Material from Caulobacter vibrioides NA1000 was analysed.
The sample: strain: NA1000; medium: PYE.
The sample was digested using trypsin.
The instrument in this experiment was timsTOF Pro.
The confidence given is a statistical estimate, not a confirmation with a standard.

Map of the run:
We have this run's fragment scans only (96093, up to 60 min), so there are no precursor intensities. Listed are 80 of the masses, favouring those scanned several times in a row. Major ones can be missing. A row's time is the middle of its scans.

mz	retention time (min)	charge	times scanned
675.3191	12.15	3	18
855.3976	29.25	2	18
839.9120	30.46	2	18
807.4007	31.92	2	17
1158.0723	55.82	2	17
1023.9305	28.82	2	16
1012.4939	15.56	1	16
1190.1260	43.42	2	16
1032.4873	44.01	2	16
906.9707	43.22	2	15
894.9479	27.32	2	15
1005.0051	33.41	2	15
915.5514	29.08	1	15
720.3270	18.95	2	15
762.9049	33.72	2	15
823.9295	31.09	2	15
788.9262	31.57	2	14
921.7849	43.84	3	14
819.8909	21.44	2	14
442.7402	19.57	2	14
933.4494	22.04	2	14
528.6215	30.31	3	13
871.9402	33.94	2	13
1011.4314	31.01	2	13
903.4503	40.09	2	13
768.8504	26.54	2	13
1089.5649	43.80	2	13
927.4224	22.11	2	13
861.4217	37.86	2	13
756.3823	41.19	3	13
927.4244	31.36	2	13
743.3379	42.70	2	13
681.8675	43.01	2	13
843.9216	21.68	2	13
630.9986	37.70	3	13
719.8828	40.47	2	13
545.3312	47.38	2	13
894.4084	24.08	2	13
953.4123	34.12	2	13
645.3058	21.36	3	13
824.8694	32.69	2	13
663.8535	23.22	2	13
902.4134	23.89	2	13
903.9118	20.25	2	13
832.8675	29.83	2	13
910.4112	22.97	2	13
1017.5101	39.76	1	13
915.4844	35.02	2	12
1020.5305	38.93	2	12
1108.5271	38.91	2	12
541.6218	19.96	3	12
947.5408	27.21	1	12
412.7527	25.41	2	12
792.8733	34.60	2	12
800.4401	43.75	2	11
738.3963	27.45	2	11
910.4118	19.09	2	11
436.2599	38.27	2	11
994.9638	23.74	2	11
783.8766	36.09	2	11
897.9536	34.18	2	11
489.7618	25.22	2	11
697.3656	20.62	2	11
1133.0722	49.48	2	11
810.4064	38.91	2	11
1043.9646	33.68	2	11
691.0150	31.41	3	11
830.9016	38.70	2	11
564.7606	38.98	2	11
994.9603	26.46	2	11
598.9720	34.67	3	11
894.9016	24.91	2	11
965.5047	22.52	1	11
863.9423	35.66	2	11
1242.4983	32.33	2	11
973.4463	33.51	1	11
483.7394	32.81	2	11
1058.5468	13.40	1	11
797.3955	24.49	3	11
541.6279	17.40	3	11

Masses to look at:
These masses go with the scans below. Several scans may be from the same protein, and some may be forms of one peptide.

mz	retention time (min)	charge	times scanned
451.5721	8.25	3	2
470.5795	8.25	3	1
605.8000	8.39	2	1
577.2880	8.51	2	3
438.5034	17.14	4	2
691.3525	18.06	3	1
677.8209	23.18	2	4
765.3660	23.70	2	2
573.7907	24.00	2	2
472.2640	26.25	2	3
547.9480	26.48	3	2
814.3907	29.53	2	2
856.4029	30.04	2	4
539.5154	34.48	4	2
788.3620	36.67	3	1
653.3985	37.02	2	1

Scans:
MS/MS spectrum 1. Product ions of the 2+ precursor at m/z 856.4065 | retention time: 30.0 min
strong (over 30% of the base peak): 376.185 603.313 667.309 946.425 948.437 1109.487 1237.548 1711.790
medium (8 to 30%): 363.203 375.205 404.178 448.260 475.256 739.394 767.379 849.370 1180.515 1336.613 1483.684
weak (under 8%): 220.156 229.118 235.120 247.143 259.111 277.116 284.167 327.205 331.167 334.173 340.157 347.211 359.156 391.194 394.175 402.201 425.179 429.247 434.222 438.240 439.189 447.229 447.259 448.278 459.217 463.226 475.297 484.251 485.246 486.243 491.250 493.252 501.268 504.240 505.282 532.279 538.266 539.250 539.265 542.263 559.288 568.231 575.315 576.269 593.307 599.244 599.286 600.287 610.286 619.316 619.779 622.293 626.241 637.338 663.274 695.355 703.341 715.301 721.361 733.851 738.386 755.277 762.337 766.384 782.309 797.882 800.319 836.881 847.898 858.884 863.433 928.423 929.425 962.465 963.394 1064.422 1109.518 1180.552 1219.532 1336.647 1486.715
Sequences that fit:
1) VEFVGAYPSYDEAHK (0.99)
Marked peaks: 229.118 is b(2); 247.143 is int FV; 277.116 is int EF; 284.167 is y(2); 375.205 is int FVGA; 376.185 is b(3); 391.194 is int VGAY; 447.259 is a(4); 475.256 is b(4); 484.251 is y(4); 532.279 is b(5); 575.315 is a(6); 599.286 is y(5); 603.313 is b(6); 738.386 is a(7); 762.337 is y(6); 766.384 is b(7); 847.898 is precursor-NH3++; 849.370 is y(7); 863.433 is b(8); 928.423 is y(8)-H2O; 929.425 is y(8)-H2O 13C; 946.425 is y(8); 1109.487 is y(9); 1180.515 is y(10); 1219.532 is y(11)-H2O; 1237.548 is y(11); 1336.613 is y(12); 1483.684 is y(13); 1711.790 is precursor

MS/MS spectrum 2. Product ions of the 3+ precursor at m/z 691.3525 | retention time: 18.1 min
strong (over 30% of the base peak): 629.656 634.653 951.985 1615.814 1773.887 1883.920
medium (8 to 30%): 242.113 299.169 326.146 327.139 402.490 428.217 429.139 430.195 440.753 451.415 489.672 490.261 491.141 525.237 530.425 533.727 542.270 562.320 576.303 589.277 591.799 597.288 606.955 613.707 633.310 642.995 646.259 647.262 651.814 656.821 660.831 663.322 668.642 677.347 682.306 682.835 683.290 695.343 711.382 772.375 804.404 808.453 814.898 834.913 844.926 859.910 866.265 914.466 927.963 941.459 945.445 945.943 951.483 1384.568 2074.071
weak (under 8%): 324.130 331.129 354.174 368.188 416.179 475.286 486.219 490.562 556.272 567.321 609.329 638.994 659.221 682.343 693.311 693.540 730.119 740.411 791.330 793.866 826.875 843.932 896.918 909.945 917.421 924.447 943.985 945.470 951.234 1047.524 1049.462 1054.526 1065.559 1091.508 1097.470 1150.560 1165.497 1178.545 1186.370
Sequences that fit:
1) AVQSAGGK[Carbamidomethyl]NHGEAVFSTGVAK (0.35)
2) AVQSAGGKNH[Carbamidomethyl]GEAVFSTGVAK (0.35)
Marked peaks for the first candidate: 299.169 is b(3); 324.130 is int HGE; 368.188 is b(4)-H2O; 475.286 is y(5); 562.320 is y(6); 597.288 is b(12)++; 634.653 is y(19)+++; 682.343 is b(14)++; 808.453 is y(8); 834.913 is y(17)-H2O++; 843.932 is y(17)++; 927.963 is b(19)++; 951.483 is y(19)++; 1065.559 is y(11); 1615.814 is y(16); 1773.887 is y(18); 1883.920 is y(19)-H2O

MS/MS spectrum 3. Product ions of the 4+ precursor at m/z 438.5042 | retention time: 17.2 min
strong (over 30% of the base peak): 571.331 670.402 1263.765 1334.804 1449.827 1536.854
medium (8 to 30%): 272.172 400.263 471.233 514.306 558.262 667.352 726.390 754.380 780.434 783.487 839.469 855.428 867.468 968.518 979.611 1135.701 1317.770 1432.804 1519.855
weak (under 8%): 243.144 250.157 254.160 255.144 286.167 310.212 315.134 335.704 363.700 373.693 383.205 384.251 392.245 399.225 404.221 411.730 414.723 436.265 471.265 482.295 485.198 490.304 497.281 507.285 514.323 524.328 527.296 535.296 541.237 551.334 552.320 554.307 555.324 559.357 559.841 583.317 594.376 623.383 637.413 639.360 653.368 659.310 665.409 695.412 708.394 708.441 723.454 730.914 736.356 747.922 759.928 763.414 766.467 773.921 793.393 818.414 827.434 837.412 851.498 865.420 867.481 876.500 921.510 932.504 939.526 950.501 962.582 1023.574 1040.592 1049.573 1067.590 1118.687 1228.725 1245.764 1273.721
Sequences that fit:
1) ITSDAQRPVLVGNKPR (0.99)
Marked peaks: 243.144 is int NK; 254.160 is y(2)-H2O; 255.144 is y(2)-NH3; 272.172 is y(2); 286.167 is y(5)++; 310.212 is int PVL; 335.704 is y(6)++; 392.245 is y(7)++; 400.263 is y(3); 471.233 is int DAQR; 490.304 is y(9)++; 497.281 is y(4)-NH3; 514.306 is y(4); 554.307 is y(5)-NH3; 559.841 is y(10)-NH3++; 571.331 is y(5); 653.368 is y(6)-NH3; 667.352 is b(13)-H2O++; 670.402 is y(6); 754.380 is b(7)-H2O; 759.928 is y(14)-H2O++; 766.467 is y(7)-NH3; 780.434 is b(15)-NH3++; 783.487 is y(7); 950.501 is b(9)-H2O; 962.582 is y(9)-NH3; 968.518 is b(9); 979.611 is y(9); 1118.687 is y(10)-NH3; 1135.701 is y(10); 1263.765 is y(11); 1317.770 is y(12)-NH3; 1334.804 is y(12); 1432.804 is y(13)-NH3; 1449.827 is y(13); 1519.855 is y(14)-NH3; 1536.854 is y(14)

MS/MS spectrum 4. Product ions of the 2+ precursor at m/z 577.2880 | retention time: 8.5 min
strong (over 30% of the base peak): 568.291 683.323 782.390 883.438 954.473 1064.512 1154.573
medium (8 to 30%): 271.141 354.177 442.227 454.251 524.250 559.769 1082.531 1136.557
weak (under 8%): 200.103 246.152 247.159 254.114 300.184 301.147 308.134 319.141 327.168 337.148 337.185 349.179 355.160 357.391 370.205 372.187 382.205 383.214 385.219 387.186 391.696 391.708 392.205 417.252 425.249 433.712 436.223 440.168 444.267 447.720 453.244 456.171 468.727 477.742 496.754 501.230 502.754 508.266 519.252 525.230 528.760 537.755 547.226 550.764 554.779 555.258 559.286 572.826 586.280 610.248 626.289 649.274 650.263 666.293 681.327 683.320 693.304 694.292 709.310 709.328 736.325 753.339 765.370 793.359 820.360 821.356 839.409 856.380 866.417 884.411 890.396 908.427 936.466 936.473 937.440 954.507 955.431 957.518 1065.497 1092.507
Sequences that fit:
1) AQATVDNAHAR (0.99)
Marked peaks: 200.103 is b(2); 246.152 is y(2); 254.114 is b(3)-NH3; 271.141 is b(3); 301.147 is int QAT; 354.177 is b(4)-H2O; 355.160 is b(4)-NH3; 372.187 is b(4); 383.214 is y(3); 387.186 is int ATVD; 391.696 is y(7)++; 433.712 is y(8)-NH3++; 442.227 is y(8)++; 453.244 is b(5)-H2O; 454.251 is y(4); 468.727 is y(9)-H2O++; 477.742 is y(9)++; 568.291 is y(5); 586.280 is b(6); 666.293 is y(6)-NH3; 683.323 is y(6); 753.339 is b(8)-H2O; 765.370 is y(7)-NH3; 782.390 is y(7); 866.417 is y(8)-NH3; 883.438 is y(8); 890.396 is b(9)-H2O; 908.427 is b(9); 936.466 is y(9)-H2O; 937.440 is y(9)-NH3; 954.473 is y(9); 1064.512 is y(10)-H2O; 1065.497 is y(10)-NH3; 1082.531 is y(10)

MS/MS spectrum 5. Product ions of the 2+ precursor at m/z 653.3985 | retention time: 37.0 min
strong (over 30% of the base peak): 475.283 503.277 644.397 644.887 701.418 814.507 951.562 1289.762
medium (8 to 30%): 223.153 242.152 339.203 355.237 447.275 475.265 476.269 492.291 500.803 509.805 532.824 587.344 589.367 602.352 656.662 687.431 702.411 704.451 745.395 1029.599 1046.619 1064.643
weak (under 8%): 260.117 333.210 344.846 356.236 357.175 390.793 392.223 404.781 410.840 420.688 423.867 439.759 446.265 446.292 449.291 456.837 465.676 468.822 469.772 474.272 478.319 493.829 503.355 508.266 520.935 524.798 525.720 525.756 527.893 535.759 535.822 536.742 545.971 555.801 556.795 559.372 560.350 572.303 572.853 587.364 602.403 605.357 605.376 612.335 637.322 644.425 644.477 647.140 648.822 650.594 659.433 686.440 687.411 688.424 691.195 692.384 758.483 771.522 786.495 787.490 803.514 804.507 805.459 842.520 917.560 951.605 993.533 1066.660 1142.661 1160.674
Sequences that fit:
1) QLLHIVVGGELK (0.99)
Marked peaks: 242.152 is b(2); 355.237 is b(3); 357.175 is int GGEL; 446.265 is y(4); 475.265 is b(4)-NH3; 492.291 is b(4); 503.277 is y(5); 532.824 is y(10)++; 587.364 is b(5)-H2O; 589.367 is y(11)++; 602.352 is y(6); 605.376 is b(5); 644.397 is precursor-H2O++; 644.887 is precursor-NH3++; 686.440 is b(6)-H2O; 687.411 is b(6)-NH3; 701.418 is y(7); 704.451 is b(6); 786.495 is b(7)-NH3; 803.514 is b(7); 814.507 is y(8); 842.520 is b(8)-H2O; 917.560 is b(9); 951.562 is y(9); 1046.619 is b(10); 1064.643 is y(10); 1142.661 is b(11)-NH3

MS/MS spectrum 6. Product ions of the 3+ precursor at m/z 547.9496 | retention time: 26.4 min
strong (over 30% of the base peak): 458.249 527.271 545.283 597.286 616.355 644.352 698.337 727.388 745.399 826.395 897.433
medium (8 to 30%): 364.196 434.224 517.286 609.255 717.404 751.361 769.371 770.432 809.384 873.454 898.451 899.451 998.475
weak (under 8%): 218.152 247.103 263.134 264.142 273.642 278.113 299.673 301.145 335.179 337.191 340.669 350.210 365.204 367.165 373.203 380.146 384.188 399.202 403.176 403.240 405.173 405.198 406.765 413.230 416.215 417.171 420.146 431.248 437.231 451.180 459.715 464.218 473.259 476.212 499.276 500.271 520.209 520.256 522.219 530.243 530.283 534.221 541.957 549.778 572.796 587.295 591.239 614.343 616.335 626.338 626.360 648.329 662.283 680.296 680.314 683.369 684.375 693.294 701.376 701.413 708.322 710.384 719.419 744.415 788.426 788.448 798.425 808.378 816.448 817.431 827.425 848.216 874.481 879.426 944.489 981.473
Sequences that fit:
1) RGPFSVTAGATYTDAK (0.90)
Marked peaks: 218.152 is y(2); 264.142 is b(5)-H2O++; 340.669 is y(6)-H2O++; 364.196 is b(7)-H2O++; 373.203 is b(7)++; 380.146 is int YTD; 416.215 is y(4)-H2O; 434.224 is y(4); 437.231 is b(9)++; 451.180 is int YTDA; 458.249 is b(4); 517.286 is a(5); 527.271 is b(5)-H2O; 545.283 is b(5); 597.286 is y(5); 616.355 is a(6); 626.338 is b(6)-H2O; 644.352 is b(6); 680.314 is y(6)-H2O; 698.337 is y(6); 717.404 is a(7); 727.388 is b(7)-H2O; 745.399 is b(7); 751.361 is y(7)-H2O; 769.371 is y(7); 798.425 is b(8)-H2O; 808.378 is y(8)-H2O; 816.448 is b(8); 826.395 is y(8); 873.454 is b(9); 879.426 is y(9)-H2O; 897.433 is y(9); 944.489 is b(10); 998.475 is y(10)

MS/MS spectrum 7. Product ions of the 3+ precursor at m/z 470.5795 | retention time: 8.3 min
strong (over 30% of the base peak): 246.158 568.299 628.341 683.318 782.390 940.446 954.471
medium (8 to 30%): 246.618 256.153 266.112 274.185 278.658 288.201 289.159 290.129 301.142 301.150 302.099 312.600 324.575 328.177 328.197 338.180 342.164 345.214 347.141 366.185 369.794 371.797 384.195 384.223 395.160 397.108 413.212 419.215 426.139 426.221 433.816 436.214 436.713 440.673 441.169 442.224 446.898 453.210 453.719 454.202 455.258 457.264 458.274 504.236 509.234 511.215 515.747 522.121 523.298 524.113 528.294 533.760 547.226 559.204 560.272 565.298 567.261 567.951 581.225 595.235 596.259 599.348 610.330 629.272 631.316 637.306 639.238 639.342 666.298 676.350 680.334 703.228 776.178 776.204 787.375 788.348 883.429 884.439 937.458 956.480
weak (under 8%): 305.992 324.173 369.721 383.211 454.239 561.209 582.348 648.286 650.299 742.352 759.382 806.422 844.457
Sequences that fit:
1) AK[Carbamidomethyl]AQATVDNAHAR (0.45)
2) [Carbamidomethyl]-AKAQATVDNAHAR (0.30)
Marked peaks for the first candidate: 246.158 is y(2); 301.150 is int QAT; 328.197 is b(3); 342.164 is y(6)++; 366.185 is y(3)-NH3; 383.211 is y(3); 413.212 is b(8)-NH3++; 442.224 is y(8)++; 446.898 is y(12)+++; 568.299 is y(5); 610.330 is b(6)-H2O; 628.341 is b(6); 666.298 is y(6)-NH3; 683.318 is y(6); 782.390 is y(7); 883.429 is y(8); 937.458 is y(9)-NH3; 954.471 is y(9); 956.480 is b(9)

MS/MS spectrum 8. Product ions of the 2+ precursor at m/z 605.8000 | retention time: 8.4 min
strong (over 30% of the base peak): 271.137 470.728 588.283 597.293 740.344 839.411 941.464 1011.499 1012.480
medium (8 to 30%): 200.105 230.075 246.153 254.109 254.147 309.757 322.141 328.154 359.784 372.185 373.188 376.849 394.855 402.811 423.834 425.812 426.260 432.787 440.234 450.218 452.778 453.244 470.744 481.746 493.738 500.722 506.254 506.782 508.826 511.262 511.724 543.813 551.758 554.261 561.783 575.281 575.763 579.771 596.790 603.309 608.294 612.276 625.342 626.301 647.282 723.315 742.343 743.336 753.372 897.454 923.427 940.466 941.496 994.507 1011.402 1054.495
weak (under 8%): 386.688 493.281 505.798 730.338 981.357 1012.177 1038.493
Against scan 4, this peptide measures about 57.02 Da heavier. Recurring here: that scan's b(2), b(3), b(4) and y(2). Shifted by that mass, divided by the ion's charge: that scan's y(3) to 440.234, y(6) to 740.344, y(7) to 839.411, y(8) to 940.466, y(8)++ to 470.728.
Sequences that fit:
1) AQATVDNAH[Carbamidomethyl]AR (0.75)
Marked peaks: 200.105 is b(2); 230.075 is int DN; 246.153 is y(2); 254.109 is b(3)-NH3; 271.137 is b(3); 372.185 is b(4); 440.234 is y(3); 453.244 is b(5)-H2O; 470.728 is y(8)++; 506.254 is y(9)++; 596.790 is precursor-H2O++; 597.293 is precursor-NH3++; 608.294 is y(5)-NH3; 723.315 is y(6)-NH3; 740.344 is y(6); 839.411 is y(7); 923.427 is y(8)-NH3; 940.466 is y(8); 1011.499 is y(9)

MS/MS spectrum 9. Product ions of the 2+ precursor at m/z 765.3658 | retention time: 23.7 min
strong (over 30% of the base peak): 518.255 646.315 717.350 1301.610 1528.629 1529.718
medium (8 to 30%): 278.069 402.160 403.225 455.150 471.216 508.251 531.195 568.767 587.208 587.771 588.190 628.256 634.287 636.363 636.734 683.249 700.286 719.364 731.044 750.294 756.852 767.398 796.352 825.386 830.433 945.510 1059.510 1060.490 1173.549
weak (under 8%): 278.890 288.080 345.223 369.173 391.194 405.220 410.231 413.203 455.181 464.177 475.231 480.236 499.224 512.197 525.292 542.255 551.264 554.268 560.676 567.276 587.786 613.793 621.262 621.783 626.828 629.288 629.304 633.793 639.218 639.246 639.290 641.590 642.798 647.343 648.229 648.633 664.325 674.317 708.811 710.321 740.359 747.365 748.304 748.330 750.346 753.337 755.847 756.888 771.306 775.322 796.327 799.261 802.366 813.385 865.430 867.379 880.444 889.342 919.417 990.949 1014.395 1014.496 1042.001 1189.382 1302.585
Sequences that fit:
1) LDQNN[Deamidated]NLAQDDLR (0.60)
2) LDQNNN[Deamidated]LAQDDLR (0.35)
Marked peaks for the first candidate: 403.225 is y(3); 471.216 is b(4); 518.255 is y(4); 629.288 is y(5)-NH3; 642.798 is y(11)-NH3++; 646.315 is y(5); 700.286 is b(6); 708.811 is y(12)++; 717.350 is y(6); 756.852 is precursor-NH3++; 796.352 is b(7)-NH3; 813.385 is b(7); 830.433 is y(7); 867.379 is b(8)-NH3; 1059.510 is y(9); 1173.549 is y(10); 1301.610 is y(11); 1529.718 is precursor

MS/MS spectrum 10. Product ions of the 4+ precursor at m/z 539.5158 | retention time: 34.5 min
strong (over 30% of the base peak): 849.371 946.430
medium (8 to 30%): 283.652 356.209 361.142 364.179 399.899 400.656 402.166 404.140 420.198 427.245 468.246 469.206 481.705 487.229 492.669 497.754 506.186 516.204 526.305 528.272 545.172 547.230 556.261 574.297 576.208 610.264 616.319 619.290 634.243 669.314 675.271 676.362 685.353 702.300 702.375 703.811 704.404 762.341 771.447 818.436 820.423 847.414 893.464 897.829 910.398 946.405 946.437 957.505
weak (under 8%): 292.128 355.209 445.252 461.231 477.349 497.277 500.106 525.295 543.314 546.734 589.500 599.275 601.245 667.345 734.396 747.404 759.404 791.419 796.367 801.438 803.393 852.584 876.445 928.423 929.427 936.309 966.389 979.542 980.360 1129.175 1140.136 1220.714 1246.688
Against scan 1, the neutral mass is about 443.24 Da heavier. Shared peaks include that scan's y(5), y(6), y(7) and y(8).
Sequences that fit:
1) DLSKVEFVGAYPSYDEAHK (0.90)
Marked peaks: 292.128 is int GAY; 355.209 is y(3); 525.295 is b(5)-H2O; 543.314 is b(5); 546.734 is y(9)-NH3++; 599.275 is y(5); 610.264 is y(11)-H2O++; 762.341 is y(6); 849.371 is y(7); 928.423 is y(8)-H2O; 929.427 is y(8)-H2O 13C; 946.430 is y(8); 957.505 is b(9)-H2O

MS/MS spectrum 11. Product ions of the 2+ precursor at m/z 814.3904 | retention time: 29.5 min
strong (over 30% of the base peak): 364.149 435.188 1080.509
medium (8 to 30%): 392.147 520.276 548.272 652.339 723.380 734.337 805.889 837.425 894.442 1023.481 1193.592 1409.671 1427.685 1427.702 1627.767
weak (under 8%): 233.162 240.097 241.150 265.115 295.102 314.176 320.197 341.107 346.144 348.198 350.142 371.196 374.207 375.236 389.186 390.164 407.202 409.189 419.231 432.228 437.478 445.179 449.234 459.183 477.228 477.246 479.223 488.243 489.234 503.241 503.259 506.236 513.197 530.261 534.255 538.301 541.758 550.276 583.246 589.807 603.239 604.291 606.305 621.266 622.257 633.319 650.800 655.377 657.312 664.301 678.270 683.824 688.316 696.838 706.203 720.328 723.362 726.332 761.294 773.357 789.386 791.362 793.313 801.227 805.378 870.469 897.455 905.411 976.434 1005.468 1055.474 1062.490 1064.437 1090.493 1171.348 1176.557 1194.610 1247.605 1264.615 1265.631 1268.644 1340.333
Sequences that fit:
1) AEYAIGEGNANYSIR (0.99)
Marked peaks: 346.144 is b(3)-H2O; 364.149 is b(3); 371.196 is int AIGE; 375.236 is y(3); 435.188 is b(4); 503.241 is y(9)-H2O++; 520.276 is a(5); 530.261 is b(5)-H2O; 538.301 is y(4); 548.272 is b(5); 652.339 is y(5); 723.380 is y(6); 734.337 is b(7); 773.357 is b(8)-H2O; 791.362 is b(8); 805.378 is precursor-H2O++; 805.889 is precursor-NH3++; 837.425 is y(7); 894.442 is y(8); 905.411 is b(9); 976.434 is b(10); 1005.468 is y(9)-H2O; 1023.481 is y(9); 1062.490 is y(10)-H2O; 1080.509 is y(10); 1090.493 is b(11); 1176.557 is y(11)-NH3; 1193.592 is y(11); 1247.605 is y(12)-NH3; 1264.615 is y(12); 1409.671 is y(13)-H2O; 1427.685 is y(13); 1627.767 is precursor

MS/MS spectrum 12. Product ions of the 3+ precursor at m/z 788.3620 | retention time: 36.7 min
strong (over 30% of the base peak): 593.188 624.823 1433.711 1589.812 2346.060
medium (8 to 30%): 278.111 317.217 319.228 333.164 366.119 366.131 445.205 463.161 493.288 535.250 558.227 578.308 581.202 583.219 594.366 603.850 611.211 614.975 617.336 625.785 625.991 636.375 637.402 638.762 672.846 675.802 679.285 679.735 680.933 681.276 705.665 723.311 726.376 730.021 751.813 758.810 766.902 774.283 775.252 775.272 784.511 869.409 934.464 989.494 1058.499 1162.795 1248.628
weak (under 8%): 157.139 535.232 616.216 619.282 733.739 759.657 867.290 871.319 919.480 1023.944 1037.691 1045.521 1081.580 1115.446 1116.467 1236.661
Sequences that fit:
1) SYDMNYGVNAPYASVNYHIGK (0.90)
Marked peaks: 317.217 is y(3); 366.131 is b(3); 583.219 is a(5); 611.211 is b(5); 617.336 is y(5); 624.823 is y(11)++; 766.902 is y(14)++; 774.283 is b(6); 1023.944 is b(18)++; 1115.446 is b(10); 1248.628 is y(11); 1433.711 is y(13); 1589.812 is y(15)

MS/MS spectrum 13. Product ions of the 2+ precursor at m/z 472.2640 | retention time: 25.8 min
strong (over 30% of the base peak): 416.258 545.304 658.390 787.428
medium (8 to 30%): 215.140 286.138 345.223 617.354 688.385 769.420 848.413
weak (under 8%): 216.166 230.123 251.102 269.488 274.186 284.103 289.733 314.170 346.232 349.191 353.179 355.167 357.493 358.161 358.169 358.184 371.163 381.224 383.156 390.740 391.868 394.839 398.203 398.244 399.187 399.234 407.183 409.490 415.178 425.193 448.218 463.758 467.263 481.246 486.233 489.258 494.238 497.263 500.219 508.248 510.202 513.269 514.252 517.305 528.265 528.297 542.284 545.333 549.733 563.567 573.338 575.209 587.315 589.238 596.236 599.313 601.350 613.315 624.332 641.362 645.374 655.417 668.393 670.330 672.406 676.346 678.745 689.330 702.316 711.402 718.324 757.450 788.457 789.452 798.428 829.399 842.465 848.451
Sequences that fit:
1) GVELEAAVR (0.99)
Marked peaks: 274.186 is y(2); 286.138 is b(3); 314.170 is int LEA; 345.223 is y(3); 399.234 is y(4)-NH3; 416.258 is y(4); 463.758 is precursor-NH3++; 528.265 is b(5); 545.304 is y(5); 599.313 is b(6); 641.362 is y(6)-NH3; 658.390 is y(6); 670.330 is b(7); 769.420 is b(8); 787.428 is y(7)

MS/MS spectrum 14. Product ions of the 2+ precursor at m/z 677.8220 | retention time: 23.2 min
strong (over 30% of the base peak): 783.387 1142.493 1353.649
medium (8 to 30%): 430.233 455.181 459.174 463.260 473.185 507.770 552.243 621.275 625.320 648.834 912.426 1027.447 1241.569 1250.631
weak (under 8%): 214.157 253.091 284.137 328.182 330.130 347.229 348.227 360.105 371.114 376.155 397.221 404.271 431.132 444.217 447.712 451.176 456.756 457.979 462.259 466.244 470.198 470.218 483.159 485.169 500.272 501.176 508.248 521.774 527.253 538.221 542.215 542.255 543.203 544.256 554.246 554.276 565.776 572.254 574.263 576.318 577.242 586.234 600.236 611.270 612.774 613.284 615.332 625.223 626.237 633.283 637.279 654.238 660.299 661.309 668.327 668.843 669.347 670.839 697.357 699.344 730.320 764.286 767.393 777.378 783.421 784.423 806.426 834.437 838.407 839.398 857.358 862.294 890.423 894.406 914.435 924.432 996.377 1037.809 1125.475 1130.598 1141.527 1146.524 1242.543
Sequences that fit:
1) LVDDESAYDTVK (0.99)
Marked peaks: 328.182 is b(3); 330.130 is int VDD; 347.229 is y(3); 360.105 is int DDE; 447.712 is y(8)-H2O++; 459.174 is int VDDE; 462.259 is y(4); 544.256 is a(5); 554.246 is b(5)-H2O; 572.254 is b(5); 612.774 is y(11)-NH3++; 621.275 is y(11)++; 625.320 is y(5); 730.320 is b(7); 783.387 is y(7); 894.406 is y(8)-H2O; 912.426 is y(8); 1027.447 is y(9); 1125.475 is y(10)-NH3; 1142.493 is y(10); 1241.569 is y(11)

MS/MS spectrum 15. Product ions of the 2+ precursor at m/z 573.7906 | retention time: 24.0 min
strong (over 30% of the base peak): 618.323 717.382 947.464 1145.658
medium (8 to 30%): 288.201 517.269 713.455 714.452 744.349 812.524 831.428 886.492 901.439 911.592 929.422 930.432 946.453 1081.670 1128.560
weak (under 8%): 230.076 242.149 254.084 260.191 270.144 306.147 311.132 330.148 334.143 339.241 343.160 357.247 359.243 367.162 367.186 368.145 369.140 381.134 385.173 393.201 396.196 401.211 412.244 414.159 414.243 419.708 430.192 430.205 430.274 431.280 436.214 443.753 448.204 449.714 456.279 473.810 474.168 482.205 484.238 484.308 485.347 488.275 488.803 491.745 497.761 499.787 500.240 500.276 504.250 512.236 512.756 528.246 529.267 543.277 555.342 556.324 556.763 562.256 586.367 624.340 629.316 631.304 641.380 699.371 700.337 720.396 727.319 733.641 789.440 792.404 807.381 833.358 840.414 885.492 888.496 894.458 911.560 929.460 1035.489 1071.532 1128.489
Sequences that fit:
1) SLDNVTNDIR (0.50)
2) SLDNVTNDLR (0.50)
Marked peaks for the first candidate: 288.201 is y(2); 343.160 is int LDN; 430.192 is b(4); 500.240 is y(4)-NH3; 512.236 is b(5)-NH3; 517.269 is y(4); 529.267 is b(5); 618.323 is y(5); 699.371 is y(6)-H2O; 717.382 is y(6); 727.319 is b(7)-NH3; 744.349 is b(7); 831.428 is y(7); 929.422 is y(8)-NH3; 930.432 is y(8)-NH3 13C; 946.453 is y(8)
Apparently also in the isolation window: SM[Oxidation]VVLDKPIK (2+, m/z 573.33): 334.143 is b(3); 357.247 is y(3); 713.455 is y(6); 812.524 is y(7); 911.592 is y(8)

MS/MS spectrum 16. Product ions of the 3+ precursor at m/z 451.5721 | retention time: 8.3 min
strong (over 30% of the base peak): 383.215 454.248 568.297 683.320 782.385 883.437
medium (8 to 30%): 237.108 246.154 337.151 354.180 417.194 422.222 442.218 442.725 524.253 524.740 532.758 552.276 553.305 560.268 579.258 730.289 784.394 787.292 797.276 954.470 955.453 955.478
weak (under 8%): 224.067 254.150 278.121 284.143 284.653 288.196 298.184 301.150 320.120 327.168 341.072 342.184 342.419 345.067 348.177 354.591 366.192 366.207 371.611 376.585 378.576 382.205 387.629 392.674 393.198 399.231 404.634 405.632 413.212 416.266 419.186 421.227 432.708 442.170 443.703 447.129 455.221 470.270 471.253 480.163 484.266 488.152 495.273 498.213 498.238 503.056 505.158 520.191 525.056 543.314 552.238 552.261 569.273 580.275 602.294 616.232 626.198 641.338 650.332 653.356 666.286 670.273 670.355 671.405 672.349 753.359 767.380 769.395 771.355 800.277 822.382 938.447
Compared with scan 4, the neutral mass is about 199.13 Da heavier. Recurring here: that scan's y(3), y(4), y(5), y(6), y(7), y(8), y(8)++ and y(9). Shifted by that mass: scan 4's b(2) to 399.231 (b(4) here), b(3) to 470.270 (b(5) here).
Sequences that fit:
1) AKAQATVDNAHAR (0.99)
Marked peaks: 246.154 is y(2); 254.150 is b(3)-NH3; 284.653 is y(5)++; 301.150 is int QAT; 366.192 is y(3)-NH3; 382.205 is b(4)-NH3; 383.215 is y(3); 399.231 is b(4); 442.218 is y(8)++; 454.248 is y(4); 470.270 is b(5); 532.758 is y(10)-H2O++; 553.305 is b(6)-H2O; 568.297 is y(5); 641.338 is y(12)++; 653.356 is b(7)-NH3; 666.286 is y(6)-NH3; 683.320 is y(6); 782.385 is y(7); 883.437 is y(8); 954.470 is y(9); 955.478 is y(9) 13C

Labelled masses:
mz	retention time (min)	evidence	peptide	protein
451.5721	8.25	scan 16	AKAQATVDNAHAR	Inositol monophosphatase (A0A0H3C6H7)
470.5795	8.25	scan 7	AK[Carbamidomethyl]AQATVDNAHAR (only a guess)	Inositol monophosphatase (A0A0H3C6H7), if the peptide is right
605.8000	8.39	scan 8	AQATVDNAH[Carbamidomethyl]AR (uncertain)	Inositol monophosphatase (A0A0H3C6H7), if the peptide is right
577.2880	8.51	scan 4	AQATVDNAHAR	Inositol monophosphatase (A0A0H3C6H7)
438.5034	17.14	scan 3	ITSDAQRPVLVGNKPR	a variant or close relative of TonB-dependent receptor (A0A0H3CB68)
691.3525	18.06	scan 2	AVQSAGGK[Carbamidomethyl]NHGEAVFSTGVAK (only a guess)	a variant or close relative of TonB-dependent receptor (A0A0H3CB68), if the peptide is right
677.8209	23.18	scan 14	LVDDESAYDTVK	a variant or close relative of TonB-dependent receptor (A0A0H3CB68)
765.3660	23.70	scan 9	LDQNN[Deamidated]NLAQDDLR (site uncertain)	a variant or close relative of TonB-dependent receptor (A0A0H3CB68)
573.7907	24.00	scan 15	SLDNVTNDIR (I or L uncertain)	a variant or close relative of TonB-dependent receptor (A0A0H3CB68)
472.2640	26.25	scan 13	GVELEAAVR	a variant or close relative of TonB-dependent receptor (A0A0H3CB68)
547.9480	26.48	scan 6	RGPFSVTAGATYTDAK	a variant or close relative of TonB-dependent receptor (A0A0H3CB68)
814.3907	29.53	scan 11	AEYAIGEGNANYSIR	a variant or close relative of TonB-dependent receptor (A0A0H3CB68)
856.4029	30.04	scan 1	VEFVGAYPSYDEAHK	Inositol monophosphatase (A0A0H3C6H7)
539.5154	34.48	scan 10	DLSKVEFVGAYPSYDEAHK	Inositol monophosphatase (A0A0H3C6H7)
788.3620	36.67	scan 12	SYDMNYGVNAPYASVNYHIGK	a variant or close relative of TonB-dependent receptor (A0A0H3CB68)
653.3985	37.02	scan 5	QLLHIVVGGELK	Inositol monophosphatase (A0A0H3C6H7)

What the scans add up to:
- Scans 1, 4, 5, 10 and 16: 5 peptides of Inositol monophosphatase (CCNA_00309, A0A0H3C6H7). These scans cover residues 8-19, 28-46 and 50-62 of its 77 residues. Scans 7 and 8 may belong here too.
- Scans 3, 6, 9, 11, 12, 13, 14 and 15: 8 peptides of TonB-dependent receptor (CCNA_03248, A0A0H3CB68) or of its close relatives. Scan 2 may belong here too.